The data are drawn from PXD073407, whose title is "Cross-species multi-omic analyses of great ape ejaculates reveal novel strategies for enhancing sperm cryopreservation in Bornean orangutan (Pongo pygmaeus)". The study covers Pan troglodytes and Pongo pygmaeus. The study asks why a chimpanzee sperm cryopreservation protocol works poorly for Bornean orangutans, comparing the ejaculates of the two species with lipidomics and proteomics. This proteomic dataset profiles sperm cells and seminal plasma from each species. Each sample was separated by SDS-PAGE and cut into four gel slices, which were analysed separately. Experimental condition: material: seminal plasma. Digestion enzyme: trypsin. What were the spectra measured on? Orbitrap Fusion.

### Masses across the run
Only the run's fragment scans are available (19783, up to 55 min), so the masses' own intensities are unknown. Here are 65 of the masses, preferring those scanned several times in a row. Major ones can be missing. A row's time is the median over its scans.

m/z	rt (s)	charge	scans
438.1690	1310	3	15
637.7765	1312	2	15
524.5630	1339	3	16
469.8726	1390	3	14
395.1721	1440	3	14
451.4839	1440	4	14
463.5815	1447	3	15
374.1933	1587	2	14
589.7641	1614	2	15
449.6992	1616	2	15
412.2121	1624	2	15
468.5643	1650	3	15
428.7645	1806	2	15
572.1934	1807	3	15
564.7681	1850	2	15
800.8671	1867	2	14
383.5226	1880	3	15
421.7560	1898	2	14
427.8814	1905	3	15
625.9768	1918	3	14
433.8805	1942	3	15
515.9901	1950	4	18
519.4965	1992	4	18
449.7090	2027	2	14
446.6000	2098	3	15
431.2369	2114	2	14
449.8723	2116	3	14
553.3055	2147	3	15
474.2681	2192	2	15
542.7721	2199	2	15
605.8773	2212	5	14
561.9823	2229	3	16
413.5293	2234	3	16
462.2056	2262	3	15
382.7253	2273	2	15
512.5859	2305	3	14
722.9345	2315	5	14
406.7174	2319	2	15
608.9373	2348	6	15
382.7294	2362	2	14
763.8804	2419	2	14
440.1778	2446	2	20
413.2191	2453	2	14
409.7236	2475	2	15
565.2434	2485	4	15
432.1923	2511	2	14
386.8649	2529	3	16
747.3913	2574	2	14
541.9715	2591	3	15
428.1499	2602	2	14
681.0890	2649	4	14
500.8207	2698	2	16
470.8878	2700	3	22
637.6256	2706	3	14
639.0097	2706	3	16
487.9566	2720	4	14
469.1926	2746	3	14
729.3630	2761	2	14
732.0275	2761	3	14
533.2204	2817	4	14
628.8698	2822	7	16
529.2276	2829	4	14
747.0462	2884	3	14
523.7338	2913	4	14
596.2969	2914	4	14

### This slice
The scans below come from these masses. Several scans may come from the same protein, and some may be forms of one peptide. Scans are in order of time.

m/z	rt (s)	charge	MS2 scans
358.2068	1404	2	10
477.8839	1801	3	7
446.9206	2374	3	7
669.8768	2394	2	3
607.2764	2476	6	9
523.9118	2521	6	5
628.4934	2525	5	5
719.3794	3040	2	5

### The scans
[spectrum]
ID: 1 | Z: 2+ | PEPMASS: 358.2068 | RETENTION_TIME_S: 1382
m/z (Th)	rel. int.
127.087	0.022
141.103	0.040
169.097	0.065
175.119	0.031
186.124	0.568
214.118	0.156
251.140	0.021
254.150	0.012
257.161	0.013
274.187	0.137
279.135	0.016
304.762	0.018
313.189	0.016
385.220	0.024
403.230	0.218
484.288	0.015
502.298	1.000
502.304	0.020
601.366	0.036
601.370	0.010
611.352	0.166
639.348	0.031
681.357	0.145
Annotation: y1+ +R at 175.119; y3+ +LD at 403.230; y4+ +V at 502.298; y5+ +V at 601.366; b3+ +GGV at 214.118; b4+ +V at 313.189; y3-H2O+ at 385.220; y4-H2O+ at 484.288; a3+ at 186.124
Proposed peptide: GGVVLDR (prob. 0.65) or anything else (prob. 0.35)

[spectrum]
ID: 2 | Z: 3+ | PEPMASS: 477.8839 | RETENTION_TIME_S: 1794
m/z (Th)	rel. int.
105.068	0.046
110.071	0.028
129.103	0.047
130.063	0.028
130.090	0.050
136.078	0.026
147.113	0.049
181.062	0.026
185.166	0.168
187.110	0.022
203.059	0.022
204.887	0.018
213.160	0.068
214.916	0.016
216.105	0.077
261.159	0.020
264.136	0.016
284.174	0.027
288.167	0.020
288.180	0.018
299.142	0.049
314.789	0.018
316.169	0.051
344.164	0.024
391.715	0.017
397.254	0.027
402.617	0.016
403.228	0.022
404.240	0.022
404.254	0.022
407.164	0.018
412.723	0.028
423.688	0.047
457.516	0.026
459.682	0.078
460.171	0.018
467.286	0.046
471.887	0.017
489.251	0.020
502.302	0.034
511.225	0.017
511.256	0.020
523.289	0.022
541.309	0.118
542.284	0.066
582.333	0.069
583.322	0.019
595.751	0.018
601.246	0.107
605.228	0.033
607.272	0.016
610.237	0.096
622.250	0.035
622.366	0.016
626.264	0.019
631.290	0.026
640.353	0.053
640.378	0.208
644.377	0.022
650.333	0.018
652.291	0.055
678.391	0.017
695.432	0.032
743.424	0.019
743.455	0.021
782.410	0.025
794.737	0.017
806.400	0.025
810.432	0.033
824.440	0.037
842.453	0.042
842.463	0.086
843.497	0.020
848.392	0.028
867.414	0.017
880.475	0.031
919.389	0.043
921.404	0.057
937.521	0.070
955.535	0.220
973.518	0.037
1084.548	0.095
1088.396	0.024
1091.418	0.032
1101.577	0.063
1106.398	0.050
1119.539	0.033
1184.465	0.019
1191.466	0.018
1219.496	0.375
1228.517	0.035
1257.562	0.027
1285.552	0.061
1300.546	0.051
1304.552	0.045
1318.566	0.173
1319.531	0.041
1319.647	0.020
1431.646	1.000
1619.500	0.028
Annotation: y1+ +K at 147.113; y3+ +GG at 261.159; y5+ +SY at 511.256; y10+ at 1106.398; y11+ +L at 1219.496; y11++ at 610.237; y12+ +V at 1318.566; b2+ +IV at 213.160; b6+ at 640.378; b8+ +QD(+37.95) at 921.404; b11+ +SYG at 1228.517; b12+ +G at 1285.552; y1-H2O+ at 129.103; y2-NH3+ at 187.110; y10-H2O+ at 1088.396; y11-H2O++ at 601.246; y12-H2O+ at 1300.546; b6-H2O+ at 622.366; a2+ at 185.166; p-H2O+++ at 471.887; p+ at 1431.646; immonium Y at 136.078
Proposed peptide: IVLGQEQDSYGGK with a calcium ion in place of two protons (+37.947 Da) (unlocalised) (prob. 0.90)
Source protein: Pentraxin family member (APCS, A0A6D2XZ22)

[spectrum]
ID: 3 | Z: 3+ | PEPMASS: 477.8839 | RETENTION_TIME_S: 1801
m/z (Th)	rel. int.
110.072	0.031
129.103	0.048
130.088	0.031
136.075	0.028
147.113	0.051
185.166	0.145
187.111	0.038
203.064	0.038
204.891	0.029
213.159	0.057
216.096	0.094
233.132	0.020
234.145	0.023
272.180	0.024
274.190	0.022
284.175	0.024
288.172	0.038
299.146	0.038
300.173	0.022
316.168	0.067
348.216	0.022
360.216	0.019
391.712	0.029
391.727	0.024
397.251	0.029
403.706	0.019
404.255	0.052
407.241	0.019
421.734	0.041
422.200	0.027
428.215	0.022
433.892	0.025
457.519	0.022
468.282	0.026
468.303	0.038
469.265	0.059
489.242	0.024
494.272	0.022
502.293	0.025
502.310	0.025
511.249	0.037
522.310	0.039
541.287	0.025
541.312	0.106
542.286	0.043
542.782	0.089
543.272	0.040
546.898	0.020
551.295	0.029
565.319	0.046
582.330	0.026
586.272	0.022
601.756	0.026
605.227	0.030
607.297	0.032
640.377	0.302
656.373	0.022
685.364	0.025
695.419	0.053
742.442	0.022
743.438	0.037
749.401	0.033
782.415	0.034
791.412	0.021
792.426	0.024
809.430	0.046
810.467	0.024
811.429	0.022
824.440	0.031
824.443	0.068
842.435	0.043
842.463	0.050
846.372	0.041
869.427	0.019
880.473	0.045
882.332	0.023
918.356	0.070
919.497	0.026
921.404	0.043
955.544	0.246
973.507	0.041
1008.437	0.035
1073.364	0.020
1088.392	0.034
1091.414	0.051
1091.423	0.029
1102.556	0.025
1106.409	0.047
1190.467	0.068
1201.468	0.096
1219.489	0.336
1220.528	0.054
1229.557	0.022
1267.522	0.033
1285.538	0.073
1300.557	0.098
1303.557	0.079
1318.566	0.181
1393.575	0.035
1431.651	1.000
Same precursor as scan 2 and at about the same time. Recurring here: that scan's b6+, b8+, b12+, y1+, y5+, y10+, y11+ and y12+.
Annotation: y1+ +K at 147.113; y5+ at 511.249; y10+ at 1106.409; y11+ +L at 1219.489; y12+ +V at 1318.566; b2+ +IV at 213.159; b6+ at 640.377; b8+ +QD(+37.95) at 921.404; b9+ +S at 1008.437; b12+ +YGG at 1285.538; y1-H2O+ at 129.103; y1-NH3+ at 130.088; y2-NH3+ at 187.111; y10-H2O+ at 1088.392; y11-H2O+ at 1201.468; y12-H2O+ at 1300.557; b12-H2O+ at 1267.522; a2+ at 185.166; p+ at 1431.651; int LGQE at 428.215; immonium Y at 136.075
Proposed peptide: IVLGQEQDSYGGK with a calcium ion in place of two protons (+37.947 Da); the site is not settled (prob. 0.90)
Source protein: Pentraxin family member (APCS, A0A6D2XZ22)

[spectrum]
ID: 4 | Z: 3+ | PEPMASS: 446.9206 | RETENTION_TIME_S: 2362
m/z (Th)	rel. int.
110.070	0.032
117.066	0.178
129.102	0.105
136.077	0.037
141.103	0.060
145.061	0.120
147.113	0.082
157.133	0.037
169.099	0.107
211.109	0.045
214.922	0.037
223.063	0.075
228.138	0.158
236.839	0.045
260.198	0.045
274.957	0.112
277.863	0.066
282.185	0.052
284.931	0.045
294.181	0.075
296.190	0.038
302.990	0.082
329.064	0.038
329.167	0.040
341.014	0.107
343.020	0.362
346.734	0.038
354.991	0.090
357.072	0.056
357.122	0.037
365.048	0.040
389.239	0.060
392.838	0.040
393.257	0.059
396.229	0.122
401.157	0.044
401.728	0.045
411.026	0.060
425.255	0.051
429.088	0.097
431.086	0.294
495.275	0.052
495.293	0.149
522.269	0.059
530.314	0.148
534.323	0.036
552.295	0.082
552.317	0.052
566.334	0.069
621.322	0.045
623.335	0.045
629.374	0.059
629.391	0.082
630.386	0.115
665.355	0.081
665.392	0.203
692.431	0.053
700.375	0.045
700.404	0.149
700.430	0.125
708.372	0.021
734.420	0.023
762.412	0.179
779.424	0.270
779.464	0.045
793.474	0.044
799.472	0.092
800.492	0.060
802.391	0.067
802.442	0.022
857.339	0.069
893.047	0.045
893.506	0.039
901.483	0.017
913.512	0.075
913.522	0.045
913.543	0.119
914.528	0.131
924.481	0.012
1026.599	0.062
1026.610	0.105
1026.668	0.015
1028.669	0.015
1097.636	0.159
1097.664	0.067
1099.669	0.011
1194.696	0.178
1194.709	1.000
Annotation: y1+ +K at 147.113; y2+ +F at 294.181; y3+ +V at 393.257; y4+ +H at 530.314; y5+ +V at 629.374; y6+ +A at 700.404; y7+ +V at 799.472; y8+ +N at 913.522; y9+ +I at 1026.610; y10+ +A at 1097.636; y11+ +P at 1194.696; b2+ +GS at 145.061; y1-H2O+ at 129.102; b6-H2O+ at 522.269; a2+ at 117.066; immonium H at 110.070
Proposed peptide: GSPAINVAVHVFK (prob. 0.99)
Source protein: Transthyretin (TTR, Q5U7I5)

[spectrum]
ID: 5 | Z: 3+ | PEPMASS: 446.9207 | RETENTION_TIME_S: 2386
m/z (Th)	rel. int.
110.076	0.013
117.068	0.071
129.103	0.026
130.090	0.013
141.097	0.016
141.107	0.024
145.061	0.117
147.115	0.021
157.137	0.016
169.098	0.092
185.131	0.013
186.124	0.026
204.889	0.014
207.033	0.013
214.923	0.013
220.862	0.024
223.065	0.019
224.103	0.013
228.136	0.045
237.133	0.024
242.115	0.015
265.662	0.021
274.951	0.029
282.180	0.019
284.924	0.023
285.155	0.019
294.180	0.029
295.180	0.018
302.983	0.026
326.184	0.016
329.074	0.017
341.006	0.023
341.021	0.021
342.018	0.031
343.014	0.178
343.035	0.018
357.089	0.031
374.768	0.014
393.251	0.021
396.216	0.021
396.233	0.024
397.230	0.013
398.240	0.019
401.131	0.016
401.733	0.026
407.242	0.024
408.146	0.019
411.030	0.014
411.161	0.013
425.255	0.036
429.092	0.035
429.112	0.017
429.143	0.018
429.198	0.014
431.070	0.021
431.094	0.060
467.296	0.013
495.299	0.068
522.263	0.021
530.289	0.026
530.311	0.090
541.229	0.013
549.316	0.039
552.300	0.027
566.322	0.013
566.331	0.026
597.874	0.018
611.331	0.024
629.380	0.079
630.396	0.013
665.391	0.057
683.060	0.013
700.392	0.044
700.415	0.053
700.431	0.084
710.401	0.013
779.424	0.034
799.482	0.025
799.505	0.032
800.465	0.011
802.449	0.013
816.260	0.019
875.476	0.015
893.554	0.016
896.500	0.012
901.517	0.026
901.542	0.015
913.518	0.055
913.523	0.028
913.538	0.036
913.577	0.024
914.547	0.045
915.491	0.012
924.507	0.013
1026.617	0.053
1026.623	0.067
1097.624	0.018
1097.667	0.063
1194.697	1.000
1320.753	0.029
Same precursor as scan 4 and at about the same time. Recurring here: that scan's y3+, y4+, y5+, y6+, y7+, y8+, y9+ and y11+.
Annotation: y1+ +K at 147.115; y2+ +F at 294.180; y3+ +V at 393.251; y4+ +H at 530.311; y4++ at 265.662; y5+ +V at 629.380; y6+ +A at 700.415; y7+ +V at 799.482; y8+ +N at 913.523; y9+ +I at 1026.617; y10+ +A at 1097.667; y11+ +P at 1194.697; b2+ +GS at 145.061; b3+ +P at 242.115; y1-H2O+ at 129.103; y8-NH3+ at 896.500; b3-H2O+ at 224.103; b6-H2O+ at 522.263; a2+ at 117.068; int PA at 169.098; int AI at 185.131; int IN at 228.136; int PAI at 282.180; int NVA at 285.155; int AINV at 398.240; int VAVH at 407.242; int PAINVA at 566.331
Proposed peptide: GSPAINVAVHVFK (prob. 0.99)
Source protein: Transthyretin (TTR, Q5U7I5)

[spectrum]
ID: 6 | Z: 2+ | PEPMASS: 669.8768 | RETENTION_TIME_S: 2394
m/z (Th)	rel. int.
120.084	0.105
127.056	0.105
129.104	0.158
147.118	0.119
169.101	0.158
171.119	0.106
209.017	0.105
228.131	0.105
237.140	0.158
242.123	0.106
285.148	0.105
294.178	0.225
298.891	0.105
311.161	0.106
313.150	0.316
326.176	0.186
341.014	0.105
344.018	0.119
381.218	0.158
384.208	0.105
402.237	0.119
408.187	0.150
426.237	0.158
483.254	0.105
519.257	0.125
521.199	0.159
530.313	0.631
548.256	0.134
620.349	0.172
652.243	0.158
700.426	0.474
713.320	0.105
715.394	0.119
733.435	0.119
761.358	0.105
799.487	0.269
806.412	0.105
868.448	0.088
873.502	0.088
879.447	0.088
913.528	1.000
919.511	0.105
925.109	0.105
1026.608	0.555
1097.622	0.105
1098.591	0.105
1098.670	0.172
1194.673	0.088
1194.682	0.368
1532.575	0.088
The same neutral mass as scan 4, in a different charge state. Shared peaks include that scan's y2+, y4+, y7+, y8+, y9+ and y11+.
Annotation: y2+ +FK at 294.178; y4+ +HV at 530.313; y6+ +AV at 700.426; y7+ +V at 799.487; y8+ +N at 913.528; y9+ +I at 1026.608; y11+ +PA at 1194.682; b4+ at 313.150; b5+ +I at 426.237; y1-H2O+ at 129.104
Proposed peptide: GSPAINVAVHVFK (prob. 0.99)
Source protein: Transthyretin (TTR, Q5U7I5)

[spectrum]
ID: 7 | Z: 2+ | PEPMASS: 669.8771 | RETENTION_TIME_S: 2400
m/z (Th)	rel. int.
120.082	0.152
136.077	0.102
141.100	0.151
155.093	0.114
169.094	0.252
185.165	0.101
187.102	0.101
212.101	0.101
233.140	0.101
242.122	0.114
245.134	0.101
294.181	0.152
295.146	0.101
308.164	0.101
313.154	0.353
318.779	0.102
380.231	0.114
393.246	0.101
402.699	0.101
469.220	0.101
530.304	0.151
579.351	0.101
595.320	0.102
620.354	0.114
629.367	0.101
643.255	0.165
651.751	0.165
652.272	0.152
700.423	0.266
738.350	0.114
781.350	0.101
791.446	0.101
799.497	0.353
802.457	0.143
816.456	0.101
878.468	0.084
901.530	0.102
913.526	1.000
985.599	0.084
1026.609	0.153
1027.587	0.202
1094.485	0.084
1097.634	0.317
The same neutral mass as scan 4, at another charge. Recurring here: scan 4's y2+, y3+, y4+, y5+, y8+, y9+ and y10+.
Annotation: y2+ +FK at 294.181; y3+ +V at 393.246; y4+ +H at 530.304; y5+ +V at 629.367; y6+ +A at 700.423; y7+ +V at 799.497; y8+ +N at 913.526; y9+ +I at 1026.609; y10+ +A at 1097.634; b4+ at 313.154; b9-H2O+ at 791.446; b11-H2O+ at 1027.587; immonium F at 120.082
Proposed peptide: GSPAINVAVHVFK (prob. 0.99)
Source protein: Transthyretin (TTR, Q5U7I5)

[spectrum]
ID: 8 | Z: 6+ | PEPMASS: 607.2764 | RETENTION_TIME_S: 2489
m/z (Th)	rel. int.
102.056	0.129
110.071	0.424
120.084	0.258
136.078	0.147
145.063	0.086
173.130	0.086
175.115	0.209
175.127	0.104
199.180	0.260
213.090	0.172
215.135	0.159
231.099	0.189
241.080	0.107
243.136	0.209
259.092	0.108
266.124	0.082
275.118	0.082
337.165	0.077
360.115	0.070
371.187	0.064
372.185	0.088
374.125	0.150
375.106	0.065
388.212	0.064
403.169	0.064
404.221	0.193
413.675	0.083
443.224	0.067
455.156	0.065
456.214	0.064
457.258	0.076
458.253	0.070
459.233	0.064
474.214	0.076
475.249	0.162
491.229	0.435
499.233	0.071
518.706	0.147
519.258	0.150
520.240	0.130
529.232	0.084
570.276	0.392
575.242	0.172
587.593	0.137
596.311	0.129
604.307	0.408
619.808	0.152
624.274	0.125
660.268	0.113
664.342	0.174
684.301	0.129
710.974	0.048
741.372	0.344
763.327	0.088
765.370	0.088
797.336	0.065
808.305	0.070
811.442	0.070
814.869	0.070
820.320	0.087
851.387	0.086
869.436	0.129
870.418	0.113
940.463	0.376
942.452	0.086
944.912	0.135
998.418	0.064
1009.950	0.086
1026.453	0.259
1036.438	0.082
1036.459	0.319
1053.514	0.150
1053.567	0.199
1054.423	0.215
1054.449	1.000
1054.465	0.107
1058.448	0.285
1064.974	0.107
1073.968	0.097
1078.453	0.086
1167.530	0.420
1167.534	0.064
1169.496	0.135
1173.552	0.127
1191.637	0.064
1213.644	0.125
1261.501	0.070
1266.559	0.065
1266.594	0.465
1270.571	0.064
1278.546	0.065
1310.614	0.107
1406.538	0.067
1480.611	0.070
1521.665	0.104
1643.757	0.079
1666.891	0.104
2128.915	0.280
Annotation: -
Proposed peptide: no peptide assigned

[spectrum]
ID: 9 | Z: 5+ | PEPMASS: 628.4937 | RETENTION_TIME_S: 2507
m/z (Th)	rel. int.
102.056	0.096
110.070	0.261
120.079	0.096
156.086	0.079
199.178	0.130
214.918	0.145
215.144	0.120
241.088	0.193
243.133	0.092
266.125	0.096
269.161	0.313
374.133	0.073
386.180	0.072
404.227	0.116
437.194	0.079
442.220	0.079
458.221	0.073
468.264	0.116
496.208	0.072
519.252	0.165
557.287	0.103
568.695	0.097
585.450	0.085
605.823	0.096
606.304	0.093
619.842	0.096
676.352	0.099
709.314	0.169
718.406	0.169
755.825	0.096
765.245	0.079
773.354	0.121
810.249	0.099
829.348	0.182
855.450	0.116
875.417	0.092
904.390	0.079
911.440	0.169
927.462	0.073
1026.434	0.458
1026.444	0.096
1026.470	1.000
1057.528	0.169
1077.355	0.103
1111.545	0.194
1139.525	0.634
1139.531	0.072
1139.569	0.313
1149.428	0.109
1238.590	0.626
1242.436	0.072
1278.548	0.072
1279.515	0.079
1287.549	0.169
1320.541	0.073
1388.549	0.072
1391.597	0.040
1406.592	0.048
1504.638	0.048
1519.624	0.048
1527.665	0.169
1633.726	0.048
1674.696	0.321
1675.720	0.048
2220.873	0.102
Annotation: y2+ +HL at 269.161; y4+ +AQ at 468.264; y6+ +HL at 718.406; y7+ +H at 855.450; y9+ +SD at 1057.528; y11+ +DD at 1287.549; y14+ +EEE at 1674.696; b2+ +HQ at 266.125; b9+ at 911.440; b10+ +D at 1026.444; b11+ +I at 1139.531; b12+ +V at 1238.590; b13++ +I at 676.352; y13-H2O+ at 1527.665; y14-NH3++ at 829.348; a11+ at 1111.545; immonium E at 102.056; immonium H at 110.070
Proposed peptide: HQHGSHGGLDIVIIEEEDDSDHHLAQHL (prob. 0.90)
Source protein: Semenogelin I isoform a preproprotein (SEMG1, A4K2P2)

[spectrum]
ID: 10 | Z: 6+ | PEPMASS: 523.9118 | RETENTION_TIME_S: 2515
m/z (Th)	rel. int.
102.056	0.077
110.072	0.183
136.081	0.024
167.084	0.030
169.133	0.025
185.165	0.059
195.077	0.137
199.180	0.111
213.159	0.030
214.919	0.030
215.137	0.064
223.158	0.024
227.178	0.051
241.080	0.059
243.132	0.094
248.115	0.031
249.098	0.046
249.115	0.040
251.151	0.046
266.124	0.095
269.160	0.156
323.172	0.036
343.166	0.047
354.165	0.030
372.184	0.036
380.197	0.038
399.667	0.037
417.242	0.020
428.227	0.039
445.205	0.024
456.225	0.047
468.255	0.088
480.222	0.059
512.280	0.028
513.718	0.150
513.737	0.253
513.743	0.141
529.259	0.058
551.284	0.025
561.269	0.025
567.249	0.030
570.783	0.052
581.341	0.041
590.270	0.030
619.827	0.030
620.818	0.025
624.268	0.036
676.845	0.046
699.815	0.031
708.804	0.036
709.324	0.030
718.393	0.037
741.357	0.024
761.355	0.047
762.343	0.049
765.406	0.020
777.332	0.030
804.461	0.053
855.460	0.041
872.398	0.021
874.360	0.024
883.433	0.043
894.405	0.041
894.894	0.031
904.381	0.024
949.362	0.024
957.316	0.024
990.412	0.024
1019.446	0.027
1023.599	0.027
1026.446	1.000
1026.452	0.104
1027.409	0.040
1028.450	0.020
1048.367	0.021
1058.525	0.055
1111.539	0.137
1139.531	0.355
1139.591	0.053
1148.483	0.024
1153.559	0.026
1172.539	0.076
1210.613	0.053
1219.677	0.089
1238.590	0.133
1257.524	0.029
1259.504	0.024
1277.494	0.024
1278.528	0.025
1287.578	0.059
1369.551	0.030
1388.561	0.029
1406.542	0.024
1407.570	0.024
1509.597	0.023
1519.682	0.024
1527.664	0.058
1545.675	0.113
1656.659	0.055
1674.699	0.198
The same neutral mass as scan 9, at another charge and at about the same time. The peaks in common include that scan's b10+, b11+, b12+, y2+, y4+, y6+, y7+ and y14+.
Annotation: y2+ +HL at 269.160; y4+ +AQ at 468.255; y5+ +L at 581.341; y6+ +H at 718.393; y7+ +H at 855.460; y7++ at 428.227; y9++ +SD at 529.259; y10+ +D at 1172.539; y11+ +D at 1287.578; y12++ +E at 708.804; y13+ +E at 1545.675; y14+ +E at 1674.699; y15++ +I at 894.405; b2+ +HQ at 266.124; b8++ at 399.667; b10+ +LD at 1026.452; b10++ at 513.737; b11+ +I at 1139.531; b12+ +V at 1238.590; y2-H2O+ at 251.151; y3-NH3+ at 380.197; y12-H2O++ at 699.815; y13-H2O+ at 1527.664; y14-H2O+ at 1656.659; b2-H2O+ at 248.115; b2-NH3+ at 249.098; b11-H2O++ at 561.269; a11+ at 1111.539; a12+ at 1210.613; immonium E at 102.056; immonium H at 110.072
Proposed peptide: HQHGSHGGLDIVIIEEEDDSDHHLAQHL (prob. 0.99)
Source protein: Semenogelin I isoform a preproprotein (SEMG1, A4K2P2)

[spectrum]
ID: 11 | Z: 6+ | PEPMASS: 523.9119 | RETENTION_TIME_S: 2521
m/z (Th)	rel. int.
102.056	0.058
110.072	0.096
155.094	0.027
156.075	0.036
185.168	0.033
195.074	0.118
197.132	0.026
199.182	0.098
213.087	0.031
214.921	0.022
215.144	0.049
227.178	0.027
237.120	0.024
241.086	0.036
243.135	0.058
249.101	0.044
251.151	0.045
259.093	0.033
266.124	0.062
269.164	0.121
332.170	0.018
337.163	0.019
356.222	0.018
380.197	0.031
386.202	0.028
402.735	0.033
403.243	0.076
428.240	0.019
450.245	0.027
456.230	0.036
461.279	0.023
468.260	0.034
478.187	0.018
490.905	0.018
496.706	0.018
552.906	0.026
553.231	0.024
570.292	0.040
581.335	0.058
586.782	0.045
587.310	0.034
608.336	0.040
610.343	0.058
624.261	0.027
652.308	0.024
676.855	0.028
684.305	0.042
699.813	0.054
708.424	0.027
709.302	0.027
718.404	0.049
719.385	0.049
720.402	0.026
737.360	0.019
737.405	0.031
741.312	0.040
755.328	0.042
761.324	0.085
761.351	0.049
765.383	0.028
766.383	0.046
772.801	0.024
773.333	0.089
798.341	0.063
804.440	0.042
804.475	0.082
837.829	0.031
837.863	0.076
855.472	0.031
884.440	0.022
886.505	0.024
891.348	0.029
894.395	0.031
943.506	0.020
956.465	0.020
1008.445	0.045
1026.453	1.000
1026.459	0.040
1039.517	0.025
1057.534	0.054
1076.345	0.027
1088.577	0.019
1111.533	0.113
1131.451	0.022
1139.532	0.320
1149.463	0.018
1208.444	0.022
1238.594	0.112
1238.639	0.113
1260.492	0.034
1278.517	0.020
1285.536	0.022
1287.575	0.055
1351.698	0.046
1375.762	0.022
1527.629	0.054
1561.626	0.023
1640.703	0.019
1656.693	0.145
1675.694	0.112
The same precursor as scan 10 and at about the same time. The peaks in common include scan 10's b12+, y2+, y4+, y5+, y6+, y7+, y11+ and y15++.
Annotation: y2+ +HL at 269.164; y4+ +AQ at 468.260; y5+ +L at 581.335; y6+ +H at 718.404; y7+ +H at 855.472; y7++ at 428.240; y9+ +SD at 1057.534; y10++ +D at 586.782; y11+ +D at 1287.575; y13++ +EE at 773.333; y14++ +E at 837.863; y15++ +I at 894.395; b2+ +HQ at 266.124; b6+ at 684.305; b7+ +G at 741.312; b8+ +G at 798.341; b10+ +LD at 1026.453; b11+ +I at 1139.532; b12+ +V at 1238.594; b13+ +I at 1351.698; y2-H2O+ at 251.151; y3-NH3+ at 380.197; y4-H2O+ at 450.245; y9-H2O+ at 1039.517; y12-H2O++ at 699.813; y13-H2O+ at 1527.629; y14-H2O+ at 1656.693; b2-NH3+ at 249.101; b10-H2O+ at 1008.445; int II-CO at 199.182; int II at 227.178; int IE at 243.135; int EE at 259.093; int AQH at 337.163; int IIE at 356.222; immonium E at 102.056; immonium H at 110.072
Proposed peptide: HQHGSHGGLDIVIIEEEDDSDHHLAQHL (prob. 0.99)
Source protein: Semenogelin I isoform a preproprotein (SEMG1, A4K2P2)

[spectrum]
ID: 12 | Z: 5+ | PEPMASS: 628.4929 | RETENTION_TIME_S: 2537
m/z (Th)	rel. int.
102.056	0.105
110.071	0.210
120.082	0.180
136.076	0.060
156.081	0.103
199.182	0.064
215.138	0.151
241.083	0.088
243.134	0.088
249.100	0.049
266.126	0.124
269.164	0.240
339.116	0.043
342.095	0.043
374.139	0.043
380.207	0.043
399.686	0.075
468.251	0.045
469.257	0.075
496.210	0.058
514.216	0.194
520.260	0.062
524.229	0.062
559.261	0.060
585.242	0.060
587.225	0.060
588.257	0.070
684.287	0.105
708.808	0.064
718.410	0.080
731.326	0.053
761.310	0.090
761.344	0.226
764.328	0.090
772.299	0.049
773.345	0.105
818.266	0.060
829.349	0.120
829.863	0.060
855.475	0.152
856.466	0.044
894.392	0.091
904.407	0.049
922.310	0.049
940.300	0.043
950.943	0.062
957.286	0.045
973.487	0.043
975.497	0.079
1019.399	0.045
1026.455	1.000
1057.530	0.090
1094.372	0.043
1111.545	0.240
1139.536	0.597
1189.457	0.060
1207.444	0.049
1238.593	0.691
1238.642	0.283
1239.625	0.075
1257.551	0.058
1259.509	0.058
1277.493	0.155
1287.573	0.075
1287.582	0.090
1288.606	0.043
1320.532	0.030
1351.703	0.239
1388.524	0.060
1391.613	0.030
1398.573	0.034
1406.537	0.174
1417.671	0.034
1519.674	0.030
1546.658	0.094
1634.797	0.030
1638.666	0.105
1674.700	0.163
The same neutral mass as scan 11, at another charge and at about the same time. Shared peaks include scan 11's y2+, y4+, y6+, y7+, y9+, y11+, y13++ and y15++.
Annotation: y2+ +HL at 269.164; y4+ +AQ at 468.251; y6+ +HL at 718.410; y7+ +H at 855.475; y9+ +SD at 1057.530; y11+ +DD at 1287.573; y12++ +E at 708.808; y13++ +E at 773.345; y14+ +E at 1674.700; y15++ +I at 894.392; y16++ +I at 950.943; b2+ +HQ at 266.126; b6+ at 684.287; b10+ at 1026.455; b11+ +I at 1139.536; b12+ +V at 1238.593; b13+ +I at 1351.703; y9-H2O++ at 520.260; y13-H2O++ at 764.328; y14-NH3++ at 829.349; b2-NH3+ at 249.100; a11+ at 1111.545; int IE-CO at 215.138; int IE at 243.134; immonium E at 102.056; immonium H at 110.071
Proposed peptide: HQHGSHGGLDIVIIEEEDDSDHHLAQHL (prob. 0.99)
Source protein: Semenogelin I isoform a preproprotein (SEMG1, A4K2P2)

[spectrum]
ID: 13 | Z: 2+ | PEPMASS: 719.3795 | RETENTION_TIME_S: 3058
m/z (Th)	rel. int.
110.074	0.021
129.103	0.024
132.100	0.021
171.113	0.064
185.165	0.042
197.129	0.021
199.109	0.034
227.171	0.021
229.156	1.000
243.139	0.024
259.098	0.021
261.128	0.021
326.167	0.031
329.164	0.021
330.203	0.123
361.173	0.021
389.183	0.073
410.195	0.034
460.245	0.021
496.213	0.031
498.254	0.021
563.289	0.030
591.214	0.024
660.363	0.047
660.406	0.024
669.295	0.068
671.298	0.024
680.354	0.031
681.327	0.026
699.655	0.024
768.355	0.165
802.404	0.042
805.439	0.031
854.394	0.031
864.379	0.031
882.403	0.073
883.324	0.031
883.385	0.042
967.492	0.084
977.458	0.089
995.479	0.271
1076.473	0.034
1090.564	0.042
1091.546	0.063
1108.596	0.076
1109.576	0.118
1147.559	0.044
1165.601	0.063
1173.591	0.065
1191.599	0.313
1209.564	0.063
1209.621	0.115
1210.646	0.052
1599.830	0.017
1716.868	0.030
Annotation: y1+ +L at 132.100; y2+ +P at 229.156; y3+ +T at 330.203; b6+ at 669.295; b7+ +V at 768.355; b8+ +N at 882.403; b9+ +L at 995.479; b11+ +IT at 1209.621; b8-H2O+ at 864.379; b9-H2O+ at 977.458; b10-H2O+ at 1090.564; b10-NH3+ at 1091.546; b11-H2O+ at 1191.599; a9+ at 967.492; int TP-CO at 171.113; int TP at 199.109
Proposed peptide: ESVTDHVNLITPL (prob. 0.99)
Source protein: Pentraxin family member (APCS, A0A6D2XZ22)

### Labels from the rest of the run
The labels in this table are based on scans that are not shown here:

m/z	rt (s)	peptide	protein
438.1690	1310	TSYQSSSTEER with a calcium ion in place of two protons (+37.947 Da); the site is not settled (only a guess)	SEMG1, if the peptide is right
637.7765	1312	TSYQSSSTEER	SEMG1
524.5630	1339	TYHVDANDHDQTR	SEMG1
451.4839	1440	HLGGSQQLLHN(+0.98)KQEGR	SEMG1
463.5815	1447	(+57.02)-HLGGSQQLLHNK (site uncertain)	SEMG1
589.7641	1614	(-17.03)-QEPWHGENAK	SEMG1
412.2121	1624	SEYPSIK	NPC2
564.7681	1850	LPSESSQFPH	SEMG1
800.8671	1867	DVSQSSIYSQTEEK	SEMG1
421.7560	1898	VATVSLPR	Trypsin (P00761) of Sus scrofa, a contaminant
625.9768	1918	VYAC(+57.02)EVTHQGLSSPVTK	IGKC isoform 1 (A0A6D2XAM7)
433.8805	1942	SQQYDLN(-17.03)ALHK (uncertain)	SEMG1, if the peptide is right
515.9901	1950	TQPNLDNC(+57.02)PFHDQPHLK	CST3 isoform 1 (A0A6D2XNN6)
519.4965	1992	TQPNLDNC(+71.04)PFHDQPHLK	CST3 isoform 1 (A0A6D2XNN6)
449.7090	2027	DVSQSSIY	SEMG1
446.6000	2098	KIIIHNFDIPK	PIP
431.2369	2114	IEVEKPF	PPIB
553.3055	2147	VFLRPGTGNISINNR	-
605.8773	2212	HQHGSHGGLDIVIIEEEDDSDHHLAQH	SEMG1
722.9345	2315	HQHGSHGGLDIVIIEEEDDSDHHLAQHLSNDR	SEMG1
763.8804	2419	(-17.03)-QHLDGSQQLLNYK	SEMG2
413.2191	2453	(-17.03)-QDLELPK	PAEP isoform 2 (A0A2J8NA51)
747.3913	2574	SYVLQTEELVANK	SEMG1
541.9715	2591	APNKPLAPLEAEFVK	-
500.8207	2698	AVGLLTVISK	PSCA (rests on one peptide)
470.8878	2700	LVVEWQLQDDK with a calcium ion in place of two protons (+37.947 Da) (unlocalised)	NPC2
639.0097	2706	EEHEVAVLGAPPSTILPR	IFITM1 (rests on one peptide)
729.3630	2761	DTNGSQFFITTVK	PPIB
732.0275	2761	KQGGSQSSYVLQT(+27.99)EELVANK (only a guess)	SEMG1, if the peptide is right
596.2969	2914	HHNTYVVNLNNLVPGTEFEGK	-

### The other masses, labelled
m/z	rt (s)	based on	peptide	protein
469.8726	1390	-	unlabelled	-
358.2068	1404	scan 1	GGVVLDR (uncertain)	-
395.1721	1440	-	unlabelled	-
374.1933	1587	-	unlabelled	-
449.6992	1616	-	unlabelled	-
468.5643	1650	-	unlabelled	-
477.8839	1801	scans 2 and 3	IVLGQEQDSYGGK + a calcium ion in place of two protons (+37.947 Da) (site open)	APCS
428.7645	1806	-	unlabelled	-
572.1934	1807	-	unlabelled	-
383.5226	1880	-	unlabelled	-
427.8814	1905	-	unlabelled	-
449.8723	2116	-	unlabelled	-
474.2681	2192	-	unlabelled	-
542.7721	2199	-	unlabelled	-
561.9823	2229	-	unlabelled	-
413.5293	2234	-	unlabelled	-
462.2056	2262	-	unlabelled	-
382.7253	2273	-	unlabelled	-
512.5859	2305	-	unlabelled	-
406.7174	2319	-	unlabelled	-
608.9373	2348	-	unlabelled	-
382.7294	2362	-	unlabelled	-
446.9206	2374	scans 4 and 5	GSPAINVAVHVFK	TTR
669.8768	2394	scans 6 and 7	GSPAINVAVHVFK	TTR
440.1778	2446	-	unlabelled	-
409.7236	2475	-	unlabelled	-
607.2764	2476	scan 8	unlabelled	-
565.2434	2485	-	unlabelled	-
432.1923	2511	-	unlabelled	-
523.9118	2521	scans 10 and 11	HQHGSHGGLDIVIIEEEDDSDHHLAQHL	SEMG1
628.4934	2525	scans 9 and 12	HQHGSHGGLDIVIIEEEDDSDHHLAQHL	SEMG1
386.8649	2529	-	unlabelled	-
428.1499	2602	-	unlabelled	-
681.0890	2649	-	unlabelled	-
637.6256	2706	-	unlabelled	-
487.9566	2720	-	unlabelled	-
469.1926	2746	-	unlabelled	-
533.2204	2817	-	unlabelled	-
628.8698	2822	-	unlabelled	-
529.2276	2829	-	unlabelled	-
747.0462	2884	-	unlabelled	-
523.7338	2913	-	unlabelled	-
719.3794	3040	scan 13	ESVTDHVNLITPL	APCS

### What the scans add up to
- Scans 2, 3 and 13: 2 peptides of Pentraxin family member (APCS, A0A6D2XZ22). These scans cover residues 33-45 and 150-162 of its 223 residues.